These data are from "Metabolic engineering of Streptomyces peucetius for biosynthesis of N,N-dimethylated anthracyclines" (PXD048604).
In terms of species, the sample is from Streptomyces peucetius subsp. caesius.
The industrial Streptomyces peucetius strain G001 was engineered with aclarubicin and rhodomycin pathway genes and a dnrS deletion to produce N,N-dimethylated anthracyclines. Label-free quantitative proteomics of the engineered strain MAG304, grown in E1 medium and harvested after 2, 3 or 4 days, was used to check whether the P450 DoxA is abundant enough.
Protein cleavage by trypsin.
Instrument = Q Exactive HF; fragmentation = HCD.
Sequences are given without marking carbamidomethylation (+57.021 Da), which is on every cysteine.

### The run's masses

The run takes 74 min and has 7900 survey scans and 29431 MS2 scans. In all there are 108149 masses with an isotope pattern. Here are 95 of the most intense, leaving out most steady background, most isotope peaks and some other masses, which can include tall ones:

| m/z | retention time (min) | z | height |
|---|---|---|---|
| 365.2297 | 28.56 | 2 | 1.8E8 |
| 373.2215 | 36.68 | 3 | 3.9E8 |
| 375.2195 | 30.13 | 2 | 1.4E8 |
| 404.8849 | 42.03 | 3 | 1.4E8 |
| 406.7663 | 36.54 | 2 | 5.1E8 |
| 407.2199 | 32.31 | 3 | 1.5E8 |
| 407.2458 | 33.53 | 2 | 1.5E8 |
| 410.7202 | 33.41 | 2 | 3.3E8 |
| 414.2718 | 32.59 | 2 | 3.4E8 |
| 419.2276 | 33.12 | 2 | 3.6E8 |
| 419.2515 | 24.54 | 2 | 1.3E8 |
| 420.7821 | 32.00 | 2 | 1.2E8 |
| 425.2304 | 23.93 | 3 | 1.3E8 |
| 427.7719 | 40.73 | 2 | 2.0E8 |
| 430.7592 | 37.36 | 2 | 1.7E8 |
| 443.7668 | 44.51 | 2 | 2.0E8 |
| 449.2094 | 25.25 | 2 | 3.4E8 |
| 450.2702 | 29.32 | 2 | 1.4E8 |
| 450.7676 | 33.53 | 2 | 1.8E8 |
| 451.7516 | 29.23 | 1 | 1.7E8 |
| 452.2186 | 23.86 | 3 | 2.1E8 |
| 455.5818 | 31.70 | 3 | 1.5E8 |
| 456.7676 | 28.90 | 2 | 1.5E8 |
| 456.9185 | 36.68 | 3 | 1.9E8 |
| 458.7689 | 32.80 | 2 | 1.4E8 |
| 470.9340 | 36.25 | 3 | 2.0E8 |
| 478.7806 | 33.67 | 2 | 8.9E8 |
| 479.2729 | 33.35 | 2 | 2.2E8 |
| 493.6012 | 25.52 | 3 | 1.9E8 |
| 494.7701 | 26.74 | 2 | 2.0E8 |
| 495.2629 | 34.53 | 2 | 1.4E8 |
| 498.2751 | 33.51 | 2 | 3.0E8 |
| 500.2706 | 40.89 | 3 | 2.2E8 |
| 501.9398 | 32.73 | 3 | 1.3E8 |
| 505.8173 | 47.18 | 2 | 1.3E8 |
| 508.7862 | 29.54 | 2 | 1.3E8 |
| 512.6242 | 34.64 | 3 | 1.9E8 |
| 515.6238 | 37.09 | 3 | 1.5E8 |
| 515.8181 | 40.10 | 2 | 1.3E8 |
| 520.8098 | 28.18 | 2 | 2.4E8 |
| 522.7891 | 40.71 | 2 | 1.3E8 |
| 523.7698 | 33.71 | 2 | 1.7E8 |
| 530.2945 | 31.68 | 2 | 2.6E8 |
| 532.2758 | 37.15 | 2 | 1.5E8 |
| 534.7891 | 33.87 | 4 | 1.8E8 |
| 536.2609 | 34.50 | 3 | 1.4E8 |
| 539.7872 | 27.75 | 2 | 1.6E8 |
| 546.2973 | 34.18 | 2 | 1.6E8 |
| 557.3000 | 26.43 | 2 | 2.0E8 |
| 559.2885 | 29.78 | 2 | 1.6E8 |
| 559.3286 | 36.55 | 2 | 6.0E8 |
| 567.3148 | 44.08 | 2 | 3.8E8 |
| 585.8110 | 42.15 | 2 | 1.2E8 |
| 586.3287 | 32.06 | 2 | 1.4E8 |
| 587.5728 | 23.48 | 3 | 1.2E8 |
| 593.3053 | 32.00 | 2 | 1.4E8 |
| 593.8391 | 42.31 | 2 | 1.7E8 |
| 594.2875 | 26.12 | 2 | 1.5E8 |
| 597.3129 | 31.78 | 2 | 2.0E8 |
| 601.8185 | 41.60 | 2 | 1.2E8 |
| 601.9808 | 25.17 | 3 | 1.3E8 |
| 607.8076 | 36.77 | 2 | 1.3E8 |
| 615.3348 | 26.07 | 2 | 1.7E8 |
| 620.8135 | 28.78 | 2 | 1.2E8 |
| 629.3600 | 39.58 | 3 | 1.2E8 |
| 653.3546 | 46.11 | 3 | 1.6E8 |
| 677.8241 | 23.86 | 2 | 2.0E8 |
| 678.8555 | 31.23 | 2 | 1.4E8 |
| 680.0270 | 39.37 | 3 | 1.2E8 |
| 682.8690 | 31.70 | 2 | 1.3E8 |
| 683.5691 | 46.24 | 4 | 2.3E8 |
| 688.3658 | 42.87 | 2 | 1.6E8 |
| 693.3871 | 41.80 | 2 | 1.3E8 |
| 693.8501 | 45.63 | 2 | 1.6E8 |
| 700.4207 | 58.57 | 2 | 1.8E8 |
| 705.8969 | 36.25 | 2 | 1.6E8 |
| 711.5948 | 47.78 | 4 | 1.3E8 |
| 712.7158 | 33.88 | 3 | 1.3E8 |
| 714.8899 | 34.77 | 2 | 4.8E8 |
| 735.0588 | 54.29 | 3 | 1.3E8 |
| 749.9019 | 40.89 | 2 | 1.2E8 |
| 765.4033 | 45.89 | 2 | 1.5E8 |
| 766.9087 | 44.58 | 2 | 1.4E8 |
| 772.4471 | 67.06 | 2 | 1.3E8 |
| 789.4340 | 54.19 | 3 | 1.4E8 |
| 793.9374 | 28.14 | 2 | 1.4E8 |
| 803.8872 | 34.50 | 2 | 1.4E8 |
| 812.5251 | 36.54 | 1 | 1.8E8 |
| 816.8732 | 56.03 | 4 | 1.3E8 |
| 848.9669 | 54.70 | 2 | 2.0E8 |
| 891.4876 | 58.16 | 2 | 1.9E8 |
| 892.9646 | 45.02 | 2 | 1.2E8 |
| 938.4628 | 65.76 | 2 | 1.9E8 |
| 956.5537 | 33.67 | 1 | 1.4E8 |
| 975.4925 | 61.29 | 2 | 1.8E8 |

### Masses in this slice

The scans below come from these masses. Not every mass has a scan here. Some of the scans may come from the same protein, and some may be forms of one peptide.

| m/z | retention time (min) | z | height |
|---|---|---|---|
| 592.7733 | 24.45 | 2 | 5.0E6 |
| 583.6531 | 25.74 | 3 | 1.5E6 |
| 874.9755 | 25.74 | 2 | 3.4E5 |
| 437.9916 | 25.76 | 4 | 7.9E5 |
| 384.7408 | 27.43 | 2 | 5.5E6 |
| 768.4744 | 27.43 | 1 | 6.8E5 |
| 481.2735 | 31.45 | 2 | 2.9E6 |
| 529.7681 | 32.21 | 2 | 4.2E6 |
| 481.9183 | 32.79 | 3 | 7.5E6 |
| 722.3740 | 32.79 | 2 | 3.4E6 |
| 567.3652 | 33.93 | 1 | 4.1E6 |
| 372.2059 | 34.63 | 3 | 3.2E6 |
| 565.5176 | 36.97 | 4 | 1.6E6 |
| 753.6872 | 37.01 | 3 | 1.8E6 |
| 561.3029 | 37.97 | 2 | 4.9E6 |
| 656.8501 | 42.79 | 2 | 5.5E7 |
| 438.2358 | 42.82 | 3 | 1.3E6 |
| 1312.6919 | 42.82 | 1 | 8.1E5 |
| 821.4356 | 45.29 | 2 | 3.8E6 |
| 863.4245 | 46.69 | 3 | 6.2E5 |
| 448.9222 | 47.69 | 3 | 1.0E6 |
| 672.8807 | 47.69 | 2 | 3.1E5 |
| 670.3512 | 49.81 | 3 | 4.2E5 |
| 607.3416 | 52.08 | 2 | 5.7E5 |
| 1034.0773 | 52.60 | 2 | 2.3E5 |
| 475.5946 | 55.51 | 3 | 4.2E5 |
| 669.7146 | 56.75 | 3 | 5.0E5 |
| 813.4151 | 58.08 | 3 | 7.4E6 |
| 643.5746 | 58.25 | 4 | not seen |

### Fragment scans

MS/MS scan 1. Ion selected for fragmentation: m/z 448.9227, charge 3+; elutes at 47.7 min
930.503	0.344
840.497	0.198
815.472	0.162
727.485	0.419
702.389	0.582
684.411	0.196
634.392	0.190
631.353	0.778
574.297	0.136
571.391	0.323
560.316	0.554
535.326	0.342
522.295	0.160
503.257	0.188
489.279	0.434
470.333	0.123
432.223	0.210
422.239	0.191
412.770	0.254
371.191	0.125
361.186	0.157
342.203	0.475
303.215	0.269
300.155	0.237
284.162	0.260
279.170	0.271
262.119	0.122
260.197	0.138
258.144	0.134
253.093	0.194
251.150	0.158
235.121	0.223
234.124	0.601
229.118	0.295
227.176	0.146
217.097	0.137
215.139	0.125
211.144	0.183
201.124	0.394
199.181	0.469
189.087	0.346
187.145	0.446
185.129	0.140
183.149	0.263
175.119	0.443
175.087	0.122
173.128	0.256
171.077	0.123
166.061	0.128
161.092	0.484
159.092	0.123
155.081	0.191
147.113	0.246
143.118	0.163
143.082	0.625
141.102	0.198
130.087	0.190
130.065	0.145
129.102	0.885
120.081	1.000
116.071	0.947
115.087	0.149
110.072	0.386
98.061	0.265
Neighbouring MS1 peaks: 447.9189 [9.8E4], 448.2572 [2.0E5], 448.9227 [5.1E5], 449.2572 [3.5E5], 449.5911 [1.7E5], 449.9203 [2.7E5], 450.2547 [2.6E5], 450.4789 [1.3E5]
Labelled peaks: y1 +K 147.113, y2 +R 303.215, y4 +AD 489.279, y5 +A 560.316, y6 +A 631.353, y7 +A 702.389, y8 +L 815.472, y9 +D 930.503, y10(2+) +L 522.295, b2 +ST 189.087, y1-H2O 129.102, y1-NH3 130.087, b2-H2O 171.077, b3-H2O 284.162, a2 161.092, internal-DLA 300.155, internal-LLD 342.203, internal-DLAA 371.191
Proposed peptides:
1) STLLDLAAAADRK - secure

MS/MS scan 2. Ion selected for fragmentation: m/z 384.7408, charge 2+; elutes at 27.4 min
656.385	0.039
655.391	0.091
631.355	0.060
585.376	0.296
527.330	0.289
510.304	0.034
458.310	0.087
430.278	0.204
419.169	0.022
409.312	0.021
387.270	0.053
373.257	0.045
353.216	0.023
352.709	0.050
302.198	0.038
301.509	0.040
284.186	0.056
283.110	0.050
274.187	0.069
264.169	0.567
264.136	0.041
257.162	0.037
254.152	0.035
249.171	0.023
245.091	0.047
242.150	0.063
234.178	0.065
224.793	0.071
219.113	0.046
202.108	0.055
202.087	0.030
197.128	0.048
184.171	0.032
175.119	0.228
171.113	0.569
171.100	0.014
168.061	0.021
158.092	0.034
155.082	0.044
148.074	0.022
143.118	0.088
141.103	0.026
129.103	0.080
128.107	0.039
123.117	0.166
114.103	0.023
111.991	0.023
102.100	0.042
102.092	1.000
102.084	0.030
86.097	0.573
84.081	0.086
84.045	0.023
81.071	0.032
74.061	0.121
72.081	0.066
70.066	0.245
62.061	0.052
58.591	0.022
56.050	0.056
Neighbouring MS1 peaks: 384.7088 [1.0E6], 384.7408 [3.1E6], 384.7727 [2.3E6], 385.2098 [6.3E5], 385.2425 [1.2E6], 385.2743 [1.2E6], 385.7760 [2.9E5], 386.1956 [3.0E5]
Labelled peaks: y1 +R 175.119, y2 +V 274.187, y3 +V 373.257, y4 +G 430.278, y5 +P 527.330, y5(2+) 264.169, y7 +GA 655.391, b2 +LG 171.113, b3 +A 242.150, y1-NH3 158.092, y2-NH3 257.162, y5-NH3 510.304, a2 143.118, internal-PG 155.082, internal-PGV 254.152, internal-PGVV 353.216, imm. P 70.066, imm. V 72.081, imm. L/I 86.097
Proposed peptides:
1) LGAPGVVR - secure
Protein: Probable allantoicase (alc, A0ABY6IEF8)

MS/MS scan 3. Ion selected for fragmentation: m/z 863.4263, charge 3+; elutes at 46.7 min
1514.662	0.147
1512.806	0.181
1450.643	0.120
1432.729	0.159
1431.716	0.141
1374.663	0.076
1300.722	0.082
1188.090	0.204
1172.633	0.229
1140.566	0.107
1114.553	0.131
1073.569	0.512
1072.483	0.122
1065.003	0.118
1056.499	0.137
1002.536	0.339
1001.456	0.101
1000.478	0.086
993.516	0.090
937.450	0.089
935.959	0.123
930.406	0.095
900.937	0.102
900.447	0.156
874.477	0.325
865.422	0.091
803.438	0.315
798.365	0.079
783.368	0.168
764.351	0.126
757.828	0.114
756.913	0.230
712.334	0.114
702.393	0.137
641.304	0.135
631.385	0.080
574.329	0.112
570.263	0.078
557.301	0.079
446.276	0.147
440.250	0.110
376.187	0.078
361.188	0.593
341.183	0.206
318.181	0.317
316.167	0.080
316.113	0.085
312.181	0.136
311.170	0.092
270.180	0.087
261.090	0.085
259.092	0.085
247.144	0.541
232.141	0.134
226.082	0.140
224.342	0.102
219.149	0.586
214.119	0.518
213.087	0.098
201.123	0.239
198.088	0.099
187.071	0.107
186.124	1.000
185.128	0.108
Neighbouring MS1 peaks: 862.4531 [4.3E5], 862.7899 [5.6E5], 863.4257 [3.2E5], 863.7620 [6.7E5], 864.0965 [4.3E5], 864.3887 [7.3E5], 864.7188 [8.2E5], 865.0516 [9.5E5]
Labelled peaks: y2 +GR 232.141, y4 +TL 446.276, y5 +Q 574.329, y6 +Q 702.393, y7 +T 803.438, y8 +A 874.477, y9 +Q 1002.536, y10 +A 1073.569, y11 +V 1172.633, y12 +K 1300.722, y14 +PD 1512.806, y14(2+) 756.913, y17(2+) +GDD 900.447, y18(2+) +A 935.959, y19(2+) +E 1000.478, y20(2+) +E 1065.003, y21(2+) +V 1114.553, y22(2+) +F 1188.090, b2 +NV 214.119, b3 +F 361.188, y5-NH3 557.301, y20-NH3(2+) 1056.499, a2 186.124, internal-DP 213.087, internal-EE 259.092, internal-PDK 341.183, internal-FVE 376.187, internal-PDKV 440.250
Proposed peptides:
1) NVFVEEAGDDPDKVAQATQQTLGR - secure
Protein: Penicillin-binding protein (OGH68_20010, A0ABY6I939)
Further peaks fit a co-eluting peptide: FVALMEAGEEPESEAAM[Oxidation]AAAEEHR (3+), giving b2 247.144, b3 318.181, y4 570.263, y5 641.304, y6 712.334, y8 930.406, y10 1072.483, y14 1514.662

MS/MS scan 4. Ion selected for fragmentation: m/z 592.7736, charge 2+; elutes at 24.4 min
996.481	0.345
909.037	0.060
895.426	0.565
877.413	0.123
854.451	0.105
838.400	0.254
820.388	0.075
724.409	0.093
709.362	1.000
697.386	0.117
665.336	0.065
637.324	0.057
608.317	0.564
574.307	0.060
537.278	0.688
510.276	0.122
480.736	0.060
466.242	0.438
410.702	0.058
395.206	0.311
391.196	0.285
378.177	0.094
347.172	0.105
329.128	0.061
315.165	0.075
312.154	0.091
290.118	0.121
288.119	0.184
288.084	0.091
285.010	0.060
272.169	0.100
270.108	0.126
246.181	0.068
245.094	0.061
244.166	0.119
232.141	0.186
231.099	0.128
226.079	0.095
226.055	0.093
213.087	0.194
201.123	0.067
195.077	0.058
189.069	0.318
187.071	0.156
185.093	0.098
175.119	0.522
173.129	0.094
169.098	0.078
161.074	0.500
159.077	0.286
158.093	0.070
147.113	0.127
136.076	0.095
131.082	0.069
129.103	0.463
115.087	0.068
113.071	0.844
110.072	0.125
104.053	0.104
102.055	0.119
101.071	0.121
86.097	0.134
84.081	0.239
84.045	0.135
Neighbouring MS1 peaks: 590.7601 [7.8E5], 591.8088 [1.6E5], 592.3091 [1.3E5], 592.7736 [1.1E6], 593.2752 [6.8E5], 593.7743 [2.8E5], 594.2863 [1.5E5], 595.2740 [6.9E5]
Labelled peaks: y1 +R 175.119, y2 +G 232.141, y3 +Y 395.206, y4 +A 466.242, y5 +A 537.278, y6 +A 608.317, y7 +T 709.362, y8 +E 838.400, y9 +G 895.426, y10 +T 996.481, b2 +GM 189.069, b3 +T 290.118, y1-NH3 158.093, y3-NH3 378.177, y8-H2O 820.388, y8-H2O(2+) 410.702, y9-H2O 877.413, b4-H2O 329.128, a2 161.074, internal-TG-CO 131.082, internal-TG 159.077, internal-GE 187.071, internal-ET-H2O 213.087, internal-ET 231.099, internal-TGE-H2O 270.108, internal-TGE 288.119, internal-TAAA 315.165, imm. E-H2O 84.045, imm. E 102.055, imm. M 104.053, imm. Y 136.076
Proposed peptides:
1) GMTGETAAAYGR - secure
Protein: NarK/NasA family nitrate transporter (OGH68_13485, A0ABY6I9F9)

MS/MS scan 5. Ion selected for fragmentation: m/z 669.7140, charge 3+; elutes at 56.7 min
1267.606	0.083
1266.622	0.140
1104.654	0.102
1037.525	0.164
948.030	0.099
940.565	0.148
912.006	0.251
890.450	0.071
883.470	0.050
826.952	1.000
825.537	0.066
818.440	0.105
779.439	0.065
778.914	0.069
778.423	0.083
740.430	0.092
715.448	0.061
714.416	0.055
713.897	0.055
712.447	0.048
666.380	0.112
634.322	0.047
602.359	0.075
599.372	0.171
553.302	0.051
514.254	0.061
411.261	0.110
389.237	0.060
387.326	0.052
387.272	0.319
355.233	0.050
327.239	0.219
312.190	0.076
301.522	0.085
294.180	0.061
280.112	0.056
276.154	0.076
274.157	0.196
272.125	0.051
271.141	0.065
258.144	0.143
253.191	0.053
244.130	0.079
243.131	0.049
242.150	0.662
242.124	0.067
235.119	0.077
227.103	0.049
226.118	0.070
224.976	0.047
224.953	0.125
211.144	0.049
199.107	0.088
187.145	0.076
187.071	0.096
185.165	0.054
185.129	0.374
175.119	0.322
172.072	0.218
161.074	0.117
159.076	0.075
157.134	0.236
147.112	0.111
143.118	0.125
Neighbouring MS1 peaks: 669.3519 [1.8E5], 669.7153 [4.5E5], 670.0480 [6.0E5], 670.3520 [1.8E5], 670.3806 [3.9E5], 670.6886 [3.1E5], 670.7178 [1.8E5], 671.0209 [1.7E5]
Labelled peaks: y1 +R 175.119, y3 +LV 387.272, y12(2+) 713.897, y13(2+) +Q[Deamidated] 778.423, y14(2+) +P 826.952, y16(2+) +GL 912.006, b2 +LA 185.129, b3 +G 242.150, b4 +L 355.233, y14-NH3(2+) 818.440, a2 157.134, a4 327.239, internal-PQ[Deamidated]-CO 199.107, internal-LP 211.144, internal-PQ[Deamidated] 227.103
Proposed peptides:
1) LAGLPQ[Deamidated]AEREQVVLDLVR - favoured
2) LAGLPQAEREQ[Deamidated]VVLDLVR - outside chance
Localization is not certain.

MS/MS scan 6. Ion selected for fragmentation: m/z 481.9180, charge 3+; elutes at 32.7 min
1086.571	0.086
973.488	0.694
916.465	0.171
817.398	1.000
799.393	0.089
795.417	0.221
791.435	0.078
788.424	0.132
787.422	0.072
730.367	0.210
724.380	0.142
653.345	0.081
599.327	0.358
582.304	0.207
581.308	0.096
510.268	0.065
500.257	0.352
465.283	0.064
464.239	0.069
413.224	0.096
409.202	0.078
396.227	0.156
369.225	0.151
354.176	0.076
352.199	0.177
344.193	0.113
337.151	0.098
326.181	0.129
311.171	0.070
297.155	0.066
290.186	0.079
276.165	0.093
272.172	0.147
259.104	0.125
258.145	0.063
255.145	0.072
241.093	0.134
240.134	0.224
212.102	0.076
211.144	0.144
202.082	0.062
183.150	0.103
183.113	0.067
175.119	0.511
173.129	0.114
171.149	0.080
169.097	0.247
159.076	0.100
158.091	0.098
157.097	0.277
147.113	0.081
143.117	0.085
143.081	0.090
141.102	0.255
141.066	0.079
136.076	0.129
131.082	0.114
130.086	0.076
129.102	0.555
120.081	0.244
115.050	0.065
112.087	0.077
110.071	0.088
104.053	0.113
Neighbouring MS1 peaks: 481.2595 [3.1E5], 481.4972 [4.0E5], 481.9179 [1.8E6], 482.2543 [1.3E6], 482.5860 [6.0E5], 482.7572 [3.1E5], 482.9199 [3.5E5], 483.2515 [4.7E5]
Labelled peaks: y1 +R 175.119, y2 +T 276.165, y3 +H 413.224, y4 +S 500.257, y5 +V 599.327, y6 +M 730.367, y7 +S 817.398, y7(2+) 409.202, y8 +V 916.465, y9 +G 973.488, y10 +L 1086.571, b2 +VG 157.097, y1-NH3 158.091, y5-NH3 582.304, y7-H2O 799.393, b7-H2O 510.268, a2 129.102, internal-GG 115.050, internal-GGS 202.082, internal-GSL-H2O 240.134, internal-GSL 258.145, internal-GGGS 259.104, imm. M 104.053, imm. H 110.071, imm. R-NH3 112.087
Proposed peptides:
1) VGGGSLGVSMVSHTR - secure

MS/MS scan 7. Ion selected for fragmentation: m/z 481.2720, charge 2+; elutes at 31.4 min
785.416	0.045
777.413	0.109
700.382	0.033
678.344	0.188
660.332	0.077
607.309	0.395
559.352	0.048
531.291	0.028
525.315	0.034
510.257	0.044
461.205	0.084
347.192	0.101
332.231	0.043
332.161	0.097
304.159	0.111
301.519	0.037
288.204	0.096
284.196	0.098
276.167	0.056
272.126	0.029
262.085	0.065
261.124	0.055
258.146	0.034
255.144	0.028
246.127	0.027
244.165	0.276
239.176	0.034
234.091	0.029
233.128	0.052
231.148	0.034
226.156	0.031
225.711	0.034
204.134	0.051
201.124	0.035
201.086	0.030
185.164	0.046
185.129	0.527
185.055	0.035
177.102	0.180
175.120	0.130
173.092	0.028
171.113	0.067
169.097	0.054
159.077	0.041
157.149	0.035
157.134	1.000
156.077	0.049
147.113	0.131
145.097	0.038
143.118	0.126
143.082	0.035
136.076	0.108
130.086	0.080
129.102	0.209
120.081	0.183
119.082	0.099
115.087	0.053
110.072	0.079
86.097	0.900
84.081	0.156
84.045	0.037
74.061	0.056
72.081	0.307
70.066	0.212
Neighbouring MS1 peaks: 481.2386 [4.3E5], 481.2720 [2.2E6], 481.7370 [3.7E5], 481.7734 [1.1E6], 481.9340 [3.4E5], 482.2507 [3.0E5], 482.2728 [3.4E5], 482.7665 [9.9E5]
Labelled peaks: y1 +K 147.113, y3 +AE 347.192, y4 +Y 510.257, y5 +P 607.309, y5(2+) 304.159, y6 +A 678.344, y7 +V 777.413, b2 +AL 185.129, b3 +V 284.196, y1-H2O 129.102, y1-NH3 130.086, y2-H2O 258.146, y6-H2O 660.332, a2 157.134, internal-VA-CO 143.118, internal-AP 169.097, internal-VA 171.113, internal-AE-CO 173.092, internal-AE 201.086, internal-PY-CO 233.128, internal-PY 261.124, internal-APY 332.161, internal-PYAE 461.205, imm. P 70.066, imm. V 72.081, imm. E-H2O 84.045, imm. K-NH3 84.081, imm. L/I 86.097, imm. Y 136.076
Proposed peptides:
1) ALVAPYAEK - secure

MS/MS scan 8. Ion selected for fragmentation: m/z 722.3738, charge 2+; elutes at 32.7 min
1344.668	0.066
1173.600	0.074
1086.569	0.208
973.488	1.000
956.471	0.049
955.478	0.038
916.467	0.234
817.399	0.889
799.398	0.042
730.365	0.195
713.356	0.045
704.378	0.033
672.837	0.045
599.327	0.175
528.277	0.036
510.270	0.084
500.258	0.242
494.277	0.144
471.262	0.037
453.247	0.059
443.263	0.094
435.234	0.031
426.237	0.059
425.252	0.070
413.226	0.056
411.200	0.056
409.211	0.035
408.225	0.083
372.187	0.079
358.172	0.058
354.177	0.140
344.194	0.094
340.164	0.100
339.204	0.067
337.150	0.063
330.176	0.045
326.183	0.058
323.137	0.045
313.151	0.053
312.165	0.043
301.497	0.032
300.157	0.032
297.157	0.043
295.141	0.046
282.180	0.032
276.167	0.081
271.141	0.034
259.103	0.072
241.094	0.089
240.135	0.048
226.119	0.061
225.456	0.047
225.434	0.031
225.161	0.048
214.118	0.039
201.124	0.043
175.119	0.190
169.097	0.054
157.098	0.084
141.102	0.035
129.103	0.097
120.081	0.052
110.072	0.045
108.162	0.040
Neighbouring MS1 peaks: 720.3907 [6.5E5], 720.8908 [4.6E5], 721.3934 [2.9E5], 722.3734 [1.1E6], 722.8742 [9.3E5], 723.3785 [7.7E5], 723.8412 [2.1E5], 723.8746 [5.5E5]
Same neutral mass as scan 6, at another charge and at about the same time. Recurring here: scan 6's y3, y4, y5, y6, y7, y8, y9 and y10.
Labelled peaks: y1 +R 175.119, y2 +T 276.167, y3 +H 413.226, y4 +S 500.258, y5 +V 599.327, y6 +M 730.365, y7 +S 817.399, y8 +V 916.467, y9 +G 973.488, y10 +L 1086.569, y11 +S 1173.600, y14 +GGG 1344.668, y14(2+) 672.837, b2 +VG 157.098, b3 +G 214.118, b4 +G 271.141, b5 +S 358.172, b7 +LG 528.277, y9-H2O 955.478, y9-NH3 956.471, b5-H2O 340.164, b6-H2O 453.247, b7-H2O 510.270, a2 129.103, a5 330.176, internal-SL 201.124, internal-GGGS 259.103, imm. H 110.072
Proposed peptides:
1) VGGGSLGVSMVSHTR - secure

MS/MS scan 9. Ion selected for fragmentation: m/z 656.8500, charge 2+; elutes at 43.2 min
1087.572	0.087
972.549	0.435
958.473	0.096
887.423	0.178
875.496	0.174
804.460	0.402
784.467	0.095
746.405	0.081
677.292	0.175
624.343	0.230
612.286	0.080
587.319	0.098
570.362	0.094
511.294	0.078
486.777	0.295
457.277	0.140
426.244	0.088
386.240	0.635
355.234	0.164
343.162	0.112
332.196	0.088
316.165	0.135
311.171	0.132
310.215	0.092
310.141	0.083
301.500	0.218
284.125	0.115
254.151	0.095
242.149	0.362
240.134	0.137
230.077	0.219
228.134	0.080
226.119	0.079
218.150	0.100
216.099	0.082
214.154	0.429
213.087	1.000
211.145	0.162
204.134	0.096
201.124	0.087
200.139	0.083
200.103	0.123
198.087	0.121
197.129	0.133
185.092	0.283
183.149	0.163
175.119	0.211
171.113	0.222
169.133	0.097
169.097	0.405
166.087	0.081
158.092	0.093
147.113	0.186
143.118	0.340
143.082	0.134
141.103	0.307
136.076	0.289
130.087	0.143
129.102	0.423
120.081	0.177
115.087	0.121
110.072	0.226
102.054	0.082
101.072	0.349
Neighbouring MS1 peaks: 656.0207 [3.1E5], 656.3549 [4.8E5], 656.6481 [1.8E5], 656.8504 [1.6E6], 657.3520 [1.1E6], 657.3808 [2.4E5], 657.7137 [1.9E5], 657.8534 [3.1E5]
Labelled peaks: y1 +K 147.113, y2 +A 218.150, y4 +PA 386.240, y5 +A 457.277, y6 +L 570.362, y8 +FS 804.460, y9 +A 875.496, y10 +P 972.549, y10(2+) 486.777, y11 +D 1087.572, b3 +GAP 226.119, y1-H2O 129.102, y1-NH3 130.087, y2-H2O 200.139, y2-NH3 201.124, a2 101.072, internal-APA 240.134, internal-APD 284.125, internal-PDP 310.141, internal-APAA 311.171, internal-PAF 316.165, internal-PAFSLA 587.319, imm. F 120.081
Proposed peptides:
1) GAPDPAFSLAPAAK - secure

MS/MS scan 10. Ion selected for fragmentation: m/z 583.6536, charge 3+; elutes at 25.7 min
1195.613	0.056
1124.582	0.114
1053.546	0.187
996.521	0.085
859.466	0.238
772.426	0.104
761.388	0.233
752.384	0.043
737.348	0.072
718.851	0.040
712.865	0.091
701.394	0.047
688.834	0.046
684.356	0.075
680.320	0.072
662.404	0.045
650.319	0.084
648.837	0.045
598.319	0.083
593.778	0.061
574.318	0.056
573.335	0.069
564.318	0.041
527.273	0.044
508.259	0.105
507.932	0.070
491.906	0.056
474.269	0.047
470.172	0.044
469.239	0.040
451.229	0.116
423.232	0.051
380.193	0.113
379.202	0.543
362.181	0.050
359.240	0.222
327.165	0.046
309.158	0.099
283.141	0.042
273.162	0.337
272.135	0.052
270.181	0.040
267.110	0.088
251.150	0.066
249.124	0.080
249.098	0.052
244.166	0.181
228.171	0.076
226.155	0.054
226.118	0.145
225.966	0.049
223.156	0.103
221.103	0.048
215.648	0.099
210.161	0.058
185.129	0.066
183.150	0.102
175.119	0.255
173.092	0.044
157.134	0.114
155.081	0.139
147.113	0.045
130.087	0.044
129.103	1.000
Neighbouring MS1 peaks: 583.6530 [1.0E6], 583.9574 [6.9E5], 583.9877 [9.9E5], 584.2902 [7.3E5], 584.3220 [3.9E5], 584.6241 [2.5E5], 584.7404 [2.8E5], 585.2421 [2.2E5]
Labelled peaks: y1 +R 175.119, y3 +AL 359.240, y4 +D 474.269, y5 +V 573.335, y6 +Q 701.394, y7 +A 772.426, y8 +S 859.466, y9 +H 996.521, y10 +G 1053.546, y10(2+) 527.273, y11 +A 1124.582, y12 +A 1195.613, y12(2+) 598.319, y13(2+) +T 648.837, y14(2+) +A 684.356, y15(2+) +G 712.865, y16(2+) +P 761.388, y16(3+) 507.932, b2 +KV 228.171, y16-H2O(2+) 752.384, b2-H2O 210.161, internal-PGA 226.118, internal-PGAT 327.165, internal-PGATAA 469.239
Proposed peptides:
1) KVPGATAAGHSAQVDALR - secure

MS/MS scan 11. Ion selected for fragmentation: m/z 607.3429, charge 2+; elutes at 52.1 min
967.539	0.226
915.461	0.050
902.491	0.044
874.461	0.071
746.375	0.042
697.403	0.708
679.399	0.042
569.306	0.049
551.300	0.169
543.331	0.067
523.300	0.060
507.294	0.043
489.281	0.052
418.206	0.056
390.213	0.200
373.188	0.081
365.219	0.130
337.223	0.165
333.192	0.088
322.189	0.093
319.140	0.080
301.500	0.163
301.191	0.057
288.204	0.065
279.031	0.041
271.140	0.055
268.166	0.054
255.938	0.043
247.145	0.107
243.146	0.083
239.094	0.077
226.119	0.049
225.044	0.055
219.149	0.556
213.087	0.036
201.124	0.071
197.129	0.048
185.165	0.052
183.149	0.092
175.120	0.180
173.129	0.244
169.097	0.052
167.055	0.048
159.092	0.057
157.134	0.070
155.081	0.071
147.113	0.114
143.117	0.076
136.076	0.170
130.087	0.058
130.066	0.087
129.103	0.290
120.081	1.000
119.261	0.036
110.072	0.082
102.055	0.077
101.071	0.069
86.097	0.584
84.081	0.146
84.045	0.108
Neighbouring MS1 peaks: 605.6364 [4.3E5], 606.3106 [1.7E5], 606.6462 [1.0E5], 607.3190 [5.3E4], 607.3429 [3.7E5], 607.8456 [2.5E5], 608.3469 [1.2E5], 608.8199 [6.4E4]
Labelled peaks: y1 +K 147.113, y2 +W 333.192, y4 +PI 543.331, y6 +PG 697.403, y10 967.539, b2 +VF 247.145, b5 +GGG 418.206, y1-H2O 129.103, y1-NH3 130.087, a2 219.149, a5 390.213, internal-PG 155.081, internal-VP 197.129, internal-GPI 268.166, internal-GGGV 271.140, internal-FGGG 319.140, internal-PGPI 365.219, internal-PGPIW 551.300, imm. K-NH3 84.081, imm. L/I 86.097, imm. F 120.081, imm. W 159.092
Proposed peptides:
1) VFGGGVPGPIWK - probable
Protein: Penicillin-binding protein (OGH68_20010, A0ABY6I939)

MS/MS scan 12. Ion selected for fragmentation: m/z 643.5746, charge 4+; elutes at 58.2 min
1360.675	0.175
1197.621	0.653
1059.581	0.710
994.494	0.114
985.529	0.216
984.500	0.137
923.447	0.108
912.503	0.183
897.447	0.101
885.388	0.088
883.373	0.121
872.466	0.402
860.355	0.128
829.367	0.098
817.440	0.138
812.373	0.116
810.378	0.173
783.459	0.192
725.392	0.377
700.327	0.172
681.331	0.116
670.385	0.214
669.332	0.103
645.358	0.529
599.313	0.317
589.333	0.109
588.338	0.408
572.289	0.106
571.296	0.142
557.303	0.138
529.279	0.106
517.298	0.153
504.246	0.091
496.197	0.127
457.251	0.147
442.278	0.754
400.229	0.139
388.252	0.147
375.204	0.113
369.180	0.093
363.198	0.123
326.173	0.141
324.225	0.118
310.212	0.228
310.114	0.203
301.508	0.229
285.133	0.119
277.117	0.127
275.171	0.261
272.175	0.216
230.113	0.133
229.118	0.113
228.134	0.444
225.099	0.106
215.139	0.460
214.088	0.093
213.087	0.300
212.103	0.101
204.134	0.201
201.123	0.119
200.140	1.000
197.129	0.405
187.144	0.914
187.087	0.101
Labelled peaks: nothing assigned
Proposed peptides: none found

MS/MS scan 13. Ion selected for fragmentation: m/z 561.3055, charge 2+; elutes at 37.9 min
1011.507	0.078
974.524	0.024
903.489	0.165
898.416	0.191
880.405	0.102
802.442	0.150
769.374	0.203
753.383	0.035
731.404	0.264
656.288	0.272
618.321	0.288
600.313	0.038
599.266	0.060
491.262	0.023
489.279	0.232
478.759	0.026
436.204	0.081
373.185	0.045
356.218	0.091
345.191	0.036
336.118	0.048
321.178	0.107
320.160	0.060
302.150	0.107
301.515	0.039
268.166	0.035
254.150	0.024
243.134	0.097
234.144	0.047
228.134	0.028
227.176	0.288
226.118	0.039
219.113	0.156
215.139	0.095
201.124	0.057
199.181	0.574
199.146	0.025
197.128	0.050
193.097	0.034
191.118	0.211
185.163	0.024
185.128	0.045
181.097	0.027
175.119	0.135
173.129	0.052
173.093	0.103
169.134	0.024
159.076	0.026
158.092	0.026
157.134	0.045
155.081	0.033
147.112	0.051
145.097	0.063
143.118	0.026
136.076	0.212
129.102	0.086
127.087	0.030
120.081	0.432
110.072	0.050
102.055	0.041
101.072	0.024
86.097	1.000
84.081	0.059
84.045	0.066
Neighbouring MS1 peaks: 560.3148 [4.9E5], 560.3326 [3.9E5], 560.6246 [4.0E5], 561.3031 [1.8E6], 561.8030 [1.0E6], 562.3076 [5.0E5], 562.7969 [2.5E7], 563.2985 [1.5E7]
Labelled peaks: y1 +R 175.119, y5 489.279, y6 +E 618.321, y7 +L 731.404, y8 +A 802.442, y9 +T 903.489, y10 +A 974.524, b2 +FA 219.113, b3 +T 320.160, y1-NH3 158.092, y6-H2O 600.313, y10-H2O(2+) 478.759, b3-H2O 302.150, b4-H2O 373.185, a2 191.118, internal-AT-CO 145.097, internal-AT-H2O 155.081, internal-AL-CO 157.134, internal-AT 173.093, internal-AL 185.128, internal-LE-CO 215.139, internal-LE 243.134, imm. E-H2O 84.045, imm. L/I 86.097, imm. E 102.055, imm. F 120.081
Proposed peptides:
1) FATALEGSGLR - probable
Protein: DUF3040 domain-containing protein (OGH68_09160, A0ABY6I3S6)

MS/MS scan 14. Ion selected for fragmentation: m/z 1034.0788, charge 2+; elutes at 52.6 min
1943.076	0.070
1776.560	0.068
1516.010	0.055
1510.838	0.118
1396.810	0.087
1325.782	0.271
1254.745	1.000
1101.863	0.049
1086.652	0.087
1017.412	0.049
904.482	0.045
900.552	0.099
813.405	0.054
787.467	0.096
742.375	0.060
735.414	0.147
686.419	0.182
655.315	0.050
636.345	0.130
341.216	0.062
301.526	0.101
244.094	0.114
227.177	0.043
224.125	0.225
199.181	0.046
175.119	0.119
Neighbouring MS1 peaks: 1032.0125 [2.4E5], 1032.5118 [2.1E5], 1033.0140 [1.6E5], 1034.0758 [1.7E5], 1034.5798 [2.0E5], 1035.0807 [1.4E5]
Labelled peaks: y1 +R 175.119, y6 686.419, y7 +T 787.467, y8 +I 900.552, y10 +SV 1086.652, y12 +PA 1254.745, y13 +A 1325.782, y14 +A 1396.810, b2 +LL 227.177, b3 +N 341.216, b8 742.375, b9 +A 813.405, a2 199.181, internal-NE 244.094
Proposed peptides:
1) LLNESGGAAPASVITPTTLVR - secure
Protein: LacI family transcriptional regulator (OGH68_32690, A0ABY6IHV9)

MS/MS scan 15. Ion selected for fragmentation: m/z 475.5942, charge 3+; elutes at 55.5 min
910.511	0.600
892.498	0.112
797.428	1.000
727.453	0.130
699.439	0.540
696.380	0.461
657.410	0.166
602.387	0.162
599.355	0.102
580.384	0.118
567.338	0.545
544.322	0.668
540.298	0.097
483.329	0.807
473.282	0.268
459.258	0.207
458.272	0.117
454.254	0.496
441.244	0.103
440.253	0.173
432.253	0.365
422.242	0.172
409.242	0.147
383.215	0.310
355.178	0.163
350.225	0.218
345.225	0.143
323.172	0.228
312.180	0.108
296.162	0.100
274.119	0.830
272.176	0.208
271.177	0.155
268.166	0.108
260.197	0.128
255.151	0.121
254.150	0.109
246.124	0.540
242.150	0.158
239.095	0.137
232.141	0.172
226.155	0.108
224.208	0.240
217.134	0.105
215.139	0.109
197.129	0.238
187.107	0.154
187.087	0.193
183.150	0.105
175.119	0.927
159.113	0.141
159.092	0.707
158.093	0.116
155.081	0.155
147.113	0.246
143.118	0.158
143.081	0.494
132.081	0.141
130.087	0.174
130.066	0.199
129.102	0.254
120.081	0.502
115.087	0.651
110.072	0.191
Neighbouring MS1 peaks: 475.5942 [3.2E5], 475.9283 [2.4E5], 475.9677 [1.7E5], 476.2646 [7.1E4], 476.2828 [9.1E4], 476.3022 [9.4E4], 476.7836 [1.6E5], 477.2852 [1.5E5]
Labelled peaks: y1 +R 175.119, y2 +H 312.180, y3 +A 383.215, y4 +A 454.254, y5 +L 567.338, y6 +E 696.380, y7 +T 797.428, y8 +L 910.511, b2 +AA 143.081, b3 +V 242.150, y1-NH3 158.093, y8-H2O 892.498, a2 115.087, imm. H 110.072, imm. W 159.092
Proposed peptides:
1) AAVSWLTELAAHR - secure

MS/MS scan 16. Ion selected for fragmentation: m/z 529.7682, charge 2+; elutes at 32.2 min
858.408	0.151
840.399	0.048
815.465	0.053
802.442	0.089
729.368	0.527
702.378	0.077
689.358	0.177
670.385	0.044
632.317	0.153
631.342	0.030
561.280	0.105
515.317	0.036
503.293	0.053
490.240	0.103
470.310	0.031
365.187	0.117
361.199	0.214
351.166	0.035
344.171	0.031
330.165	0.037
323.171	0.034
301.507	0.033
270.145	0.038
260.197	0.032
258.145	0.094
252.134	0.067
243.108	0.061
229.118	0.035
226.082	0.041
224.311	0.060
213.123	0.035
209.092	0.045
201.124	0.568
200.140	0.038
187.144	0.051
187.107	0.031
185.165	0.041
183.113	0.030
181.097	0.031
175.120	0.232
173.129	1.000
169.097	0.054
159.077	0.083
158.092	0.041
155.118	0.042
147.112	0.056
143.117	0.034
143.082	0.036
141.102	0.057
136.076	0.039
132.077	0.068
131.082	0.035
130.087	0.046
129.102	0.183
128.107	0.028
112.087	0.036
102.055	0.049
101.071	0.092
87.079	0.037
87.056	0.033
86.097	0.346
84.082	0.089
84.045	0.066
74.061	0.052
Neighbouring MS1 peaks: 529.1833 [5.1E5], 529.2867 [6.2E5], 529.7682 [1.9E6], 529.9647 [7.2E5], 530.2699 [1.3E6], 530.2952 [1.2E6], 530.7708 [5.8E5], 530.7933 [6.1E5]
Labelled peaks: y1 +R 175.120, y2 +W 361.199, y3 +E 490.240, y4 +A 561.280, y5 +A 632.317, y6 +P 729.368, y6(2+) 365.187, y7 +E 858.408, b2 +TV 201.124, b3 +E 330.165, y1-NH3 158.092, y2-NH3 344.171, y7-H2O 840.399, b2-H2O 183.113, a1 74.061, a2 173.129, internal-PA-CO 141.102, internal-AA 143.082, internal-PA 169.097, internal-VE 229.118, imm. E-H2O 84.045, imm. E 102.055, imm. R-NH3 112.087
Proposed peptides:
1) TVEPAAEWR - secure
Further peaks fit a co-eluting peptide: SAVIGEAGSLR (2+), giving b2 159.077, b3 258.145, y5 503.293, y7 689.358, y8 802.442

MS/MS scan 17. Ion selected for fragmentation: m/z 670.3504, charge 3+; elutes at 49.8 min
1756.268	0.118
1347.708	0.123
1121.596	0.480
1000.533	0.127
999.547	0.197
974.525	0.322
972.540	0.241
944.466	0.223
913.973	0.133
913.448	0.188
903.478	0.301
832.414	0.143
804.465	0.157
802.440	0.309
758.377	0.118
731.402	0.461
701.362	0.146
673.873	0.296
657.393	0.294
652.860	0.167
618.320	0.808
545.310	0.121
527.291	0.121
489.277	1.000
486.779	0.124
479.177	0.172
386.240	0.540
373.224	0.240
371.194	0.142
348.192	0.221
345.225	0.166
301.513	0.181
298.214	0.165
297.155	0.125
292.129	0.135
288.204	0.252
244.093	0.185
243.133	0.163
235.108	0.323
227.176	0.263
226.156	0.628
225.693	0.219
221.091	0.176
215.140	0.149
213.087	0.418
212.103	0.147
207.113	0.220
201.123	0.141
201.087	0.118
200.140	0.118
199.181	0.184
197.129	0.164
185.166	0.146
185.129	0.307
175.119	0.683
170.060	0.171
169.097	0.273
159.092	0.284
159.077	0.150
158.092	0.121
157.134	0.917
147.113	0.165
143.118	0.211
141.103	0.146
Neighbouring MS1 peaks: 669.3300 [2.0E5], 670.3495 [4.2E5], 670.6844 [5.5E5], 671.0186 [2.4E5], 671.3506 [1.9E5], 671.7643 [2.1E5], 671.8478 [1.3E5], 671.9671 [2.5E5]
Against scan 13, the neutral mass is about 887.43 Da heavier. The peaks in common include scan 13's y1, y5, y6, y7, y8, y9 and y10.
Labelled peaks: y1 +R 175.119, y2 +L 288.204, y3 +G 345.225, y5 +GS 489.277, y6 +E 618.320, y7 +L 731.402, y8 +A 802.440, y9 +T 903.478, y10 +A 974.525, y11 +F 1121.596, y13(2+) +PK 673.873, b2 +AL 185.129, b3 +Y 348.192, y1-NH3 158.092, a2 157.134, internal-AE 201.087, internal-YA-CO 207.113, internal-DP 213.087, internal-LE-CO 215.140, internal-PK 226.156, internal-YA 235.108, internal-LE 243.133, internal-ALEG 371.194, internal-PKF 373.224, internal-YAED 479.177, internal-PKFAT 545.310
Proposed peptides:
1) ALYAEDPKFATALEGSGLR - secure
Protein: DUF3040 domain-containing protein (OGH68_09160, A0ABY6I3S6)

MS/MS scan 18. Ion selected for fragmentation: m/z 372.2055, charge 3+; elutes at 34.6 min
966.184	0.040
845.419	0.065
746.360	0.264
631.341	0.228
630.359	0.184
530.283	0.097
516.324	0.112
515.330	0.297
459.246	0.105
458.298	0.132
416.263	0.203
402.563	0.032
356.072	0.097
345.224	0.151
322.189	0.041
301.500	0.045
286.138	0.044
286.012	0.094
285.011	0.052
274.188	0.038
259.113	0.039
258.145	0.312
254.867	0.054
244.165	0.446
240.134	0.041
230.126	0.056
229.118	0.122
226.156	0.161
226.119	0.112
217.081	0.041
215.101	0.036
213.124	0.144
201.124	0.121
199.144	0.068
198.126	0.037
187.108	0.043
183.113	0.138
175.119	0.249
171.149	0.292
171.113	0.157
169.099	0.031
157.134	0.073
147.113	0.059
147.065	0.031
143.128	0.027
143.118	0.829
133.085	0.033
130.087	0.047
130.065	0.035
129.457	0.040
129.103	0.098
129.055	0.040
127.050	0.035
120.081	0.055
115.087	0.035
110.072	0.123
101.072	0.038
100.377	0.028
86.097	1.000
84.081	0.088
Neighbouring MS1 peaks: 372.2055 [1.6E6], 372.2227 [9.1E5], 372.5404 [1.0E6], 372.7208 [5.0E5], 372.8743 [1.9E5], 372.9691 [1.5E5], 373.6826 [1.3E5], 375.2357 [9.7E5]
Labelled peaks: y1 +R 175.119, y2 +F 322.189, y3 +H 459.246, y3(2+) 230.126, y4 +A 530.283, y5 +T 631.341, y6 +D 746.360, y7 +V 845.419, b2 +GI 171.113, a2 143.118, internal-VV-CO 171.149, internal-VD-CO 187.108, internal-VV 199.144, internal-VD 215.101, internal-DT 217.081, imm. L/I 86.097, imm. H 110.072, imm. F 120.081
Proposed peptides:
1) GIVVDTAHFR - secure
Protein: Probable allantoicase (alc, A0ABY6IEF8)

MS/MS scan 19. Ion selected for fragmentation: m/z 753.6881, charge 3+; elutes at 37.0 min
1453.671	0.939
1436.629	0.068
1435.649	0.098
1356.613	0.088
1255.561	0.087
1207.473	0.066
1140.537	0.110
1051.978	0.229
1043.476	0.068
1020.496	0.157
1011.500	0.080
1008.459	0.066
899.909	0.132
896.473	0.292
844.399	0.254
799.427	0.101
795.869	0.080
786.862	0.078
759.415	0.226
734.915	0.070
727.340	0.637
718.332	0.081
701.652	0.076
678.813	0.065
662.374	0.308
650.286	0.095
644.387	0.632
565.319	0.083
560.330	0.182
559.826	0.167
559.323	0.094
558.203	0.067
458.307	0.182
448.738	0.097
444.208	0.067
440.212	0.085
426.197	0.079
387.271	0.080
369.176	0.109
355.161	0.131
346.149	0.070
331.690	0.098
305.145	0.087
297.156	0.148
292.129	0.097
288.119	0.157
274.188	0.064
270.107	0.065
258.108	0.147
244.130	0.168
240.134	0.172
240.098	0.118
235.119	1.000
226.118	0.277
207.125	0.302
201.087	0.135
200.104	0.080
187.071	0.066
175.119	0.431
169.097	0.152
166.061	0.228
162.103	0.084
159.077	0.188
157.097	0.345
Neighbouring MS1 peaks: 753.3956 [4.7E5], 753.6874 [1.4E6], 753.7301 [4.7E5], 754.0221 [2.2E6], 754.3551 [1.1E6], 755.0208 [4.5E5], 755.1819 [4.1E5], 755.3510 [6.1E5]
Labelled peaks: y1 +R 175.119, y2 +V 274.188, y3 +L 387.271, y4 +A 458.307, y5 +W 644.387, y6 +D 759.415, y7 +H 896.473, y7(2+) 448.738, y8 +D 1011.500, y9 +E 1140.537, y10 +D 1255.561, y11 +T 1356.613, y11(2+) 678.813, y12 +P 1453.671, y12(2+) 727.340, y13(2+) +H 795.869, y14(2+) +P 844.399, y17(2+) +AEQ 1008.459, y18(2+) +S 1051.978, y18(3+) 701.652, b2 +GV 157.097, b3 +S 244.130, b5 +AE 444.208, y12-H2O 1435.649, y12-NH3 1436.629, y12-H2O(2+) 718.332, y13-H2O(2+) 786.862, y15-NH3(2+) 899.909, y18-NH3(2+) 1043.476, b3-H2O 226.118, b4-H2O 297.156, b5-H2O 426.197, internal-SA 159.077, internal-AE 201.087, internal-PH-CO 207.125, internal-PH 235.119, internal-EQ-H2O 240.098, internal-EQ 258.108, internal-SAE-H2O 270.107, internal-SAE 288.119, internal-EQP 355.161, internal-PTDED 558.203
Proposed peptides:
1) GVSAEQPHPTDEDHDWALVR - secure
Protein: Probable allantoicase (alc, A0ABY6IEF8)

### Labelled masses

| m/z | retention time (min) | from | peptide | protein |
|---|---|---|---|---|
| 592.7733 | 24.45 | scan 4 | GMTGETAAAYGR | NarK/NasA family nitrate transporter (A0ABY6I9F9) |
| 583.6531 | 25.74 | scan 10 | KVPGATAAGHSAQVDALR | - |
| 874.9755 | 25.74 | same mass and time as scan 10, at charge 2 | KVPGATAAGHSAQVDALR | - |
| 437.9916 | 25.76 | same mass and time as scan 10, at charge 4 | KVPGATAAGHSAQVDALR | - |
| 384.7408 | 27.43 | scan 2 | LGAPGVVR | alc |
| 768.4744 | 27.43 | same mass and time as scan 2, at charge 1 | LGAPGVVR | alc |
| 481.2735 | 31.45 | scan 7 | ALVAPYAEK | - |
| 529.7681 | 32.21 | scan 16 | TVEPAAEWR | - |
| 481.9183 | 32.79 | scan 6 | VGGGSLGVSMVSHTR | - |
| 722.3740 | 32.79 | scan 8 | VGGGSLGVSMVSHTR | - |
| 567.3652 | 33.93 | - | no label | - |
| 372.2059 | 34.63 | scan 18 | GIVVDTAHFR | alc |
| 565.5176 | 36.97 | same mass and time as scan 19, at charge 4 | GVSAEQPHPTDEDHDWALVR | alc |
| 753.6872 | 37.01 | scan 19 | GVSAEQPHPTDEDHDWALVR | alc |
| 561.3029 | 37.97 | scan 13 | FATALEGSGLR | DUF3040 domain-containing protein (A0ABY6I3S6) |
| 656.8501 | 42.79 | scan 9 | GAPDPAFSLAPAAK | - |
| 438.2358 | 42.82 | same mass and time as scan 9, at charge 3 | GAPDPAFSLAPAAK | - |
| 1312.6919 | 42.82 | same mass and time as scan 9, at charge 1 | GAPDPAFSLAPAAK | - |
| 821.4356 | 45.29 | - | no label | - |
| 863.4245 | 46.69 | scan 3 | NVFVEEAGDDPDKVAQATQQTLGR | Penicillin-binding protein (A0ABY6I939) |
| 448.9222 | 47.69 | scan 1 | STLLDLAAAADRK | - |
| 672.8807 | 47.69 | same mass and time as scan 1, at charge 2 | STLLDLAAAADRK | - |
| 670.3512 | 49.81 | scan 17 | ALYAEDPKFATALEGSGLR | DUF3040 domain-containing protein (A0ABY6I3S6) |
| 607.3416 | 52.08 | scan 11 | VFGGGVPGPIWK | Penicillin-binding protein (A0ABY6I939) |
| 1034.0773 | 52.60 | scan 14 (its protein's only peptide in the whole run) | LLNESGGAAPASVITPTTLVR | LacI family transcriptional regulator (A0ABY6IHV9) (rests on one peptide) |
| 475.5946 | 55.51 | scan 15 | AAVSWLTELAAHR | - |
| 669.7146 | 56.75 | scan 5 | LAGLPQ[Deamidated]AEREQVVLDLVR (site uncertain) | - |
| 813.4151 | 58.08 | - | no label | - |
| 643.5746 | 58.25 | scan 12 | no label | - |

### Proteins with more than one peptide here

- Scans 2, 18 and 19: 3 peptides of Probable allantoicase (alc, A0ABY6IEF8). These scans cover residues 94-131 of its 377 residues.
- Scans 3 and 11: 2 peptides of Penicillin-binding protein (OGH68_20010, A0ABY6I939). These scans cover residues 148-171 and 655-666 of its 742 residues.
- Scans 13 and 17: 2 peptides of DUF3040 domain-containing protein (OGH68_09160, A0ABY6I3S6). These scans cover residues 17-35 of its 133 residues.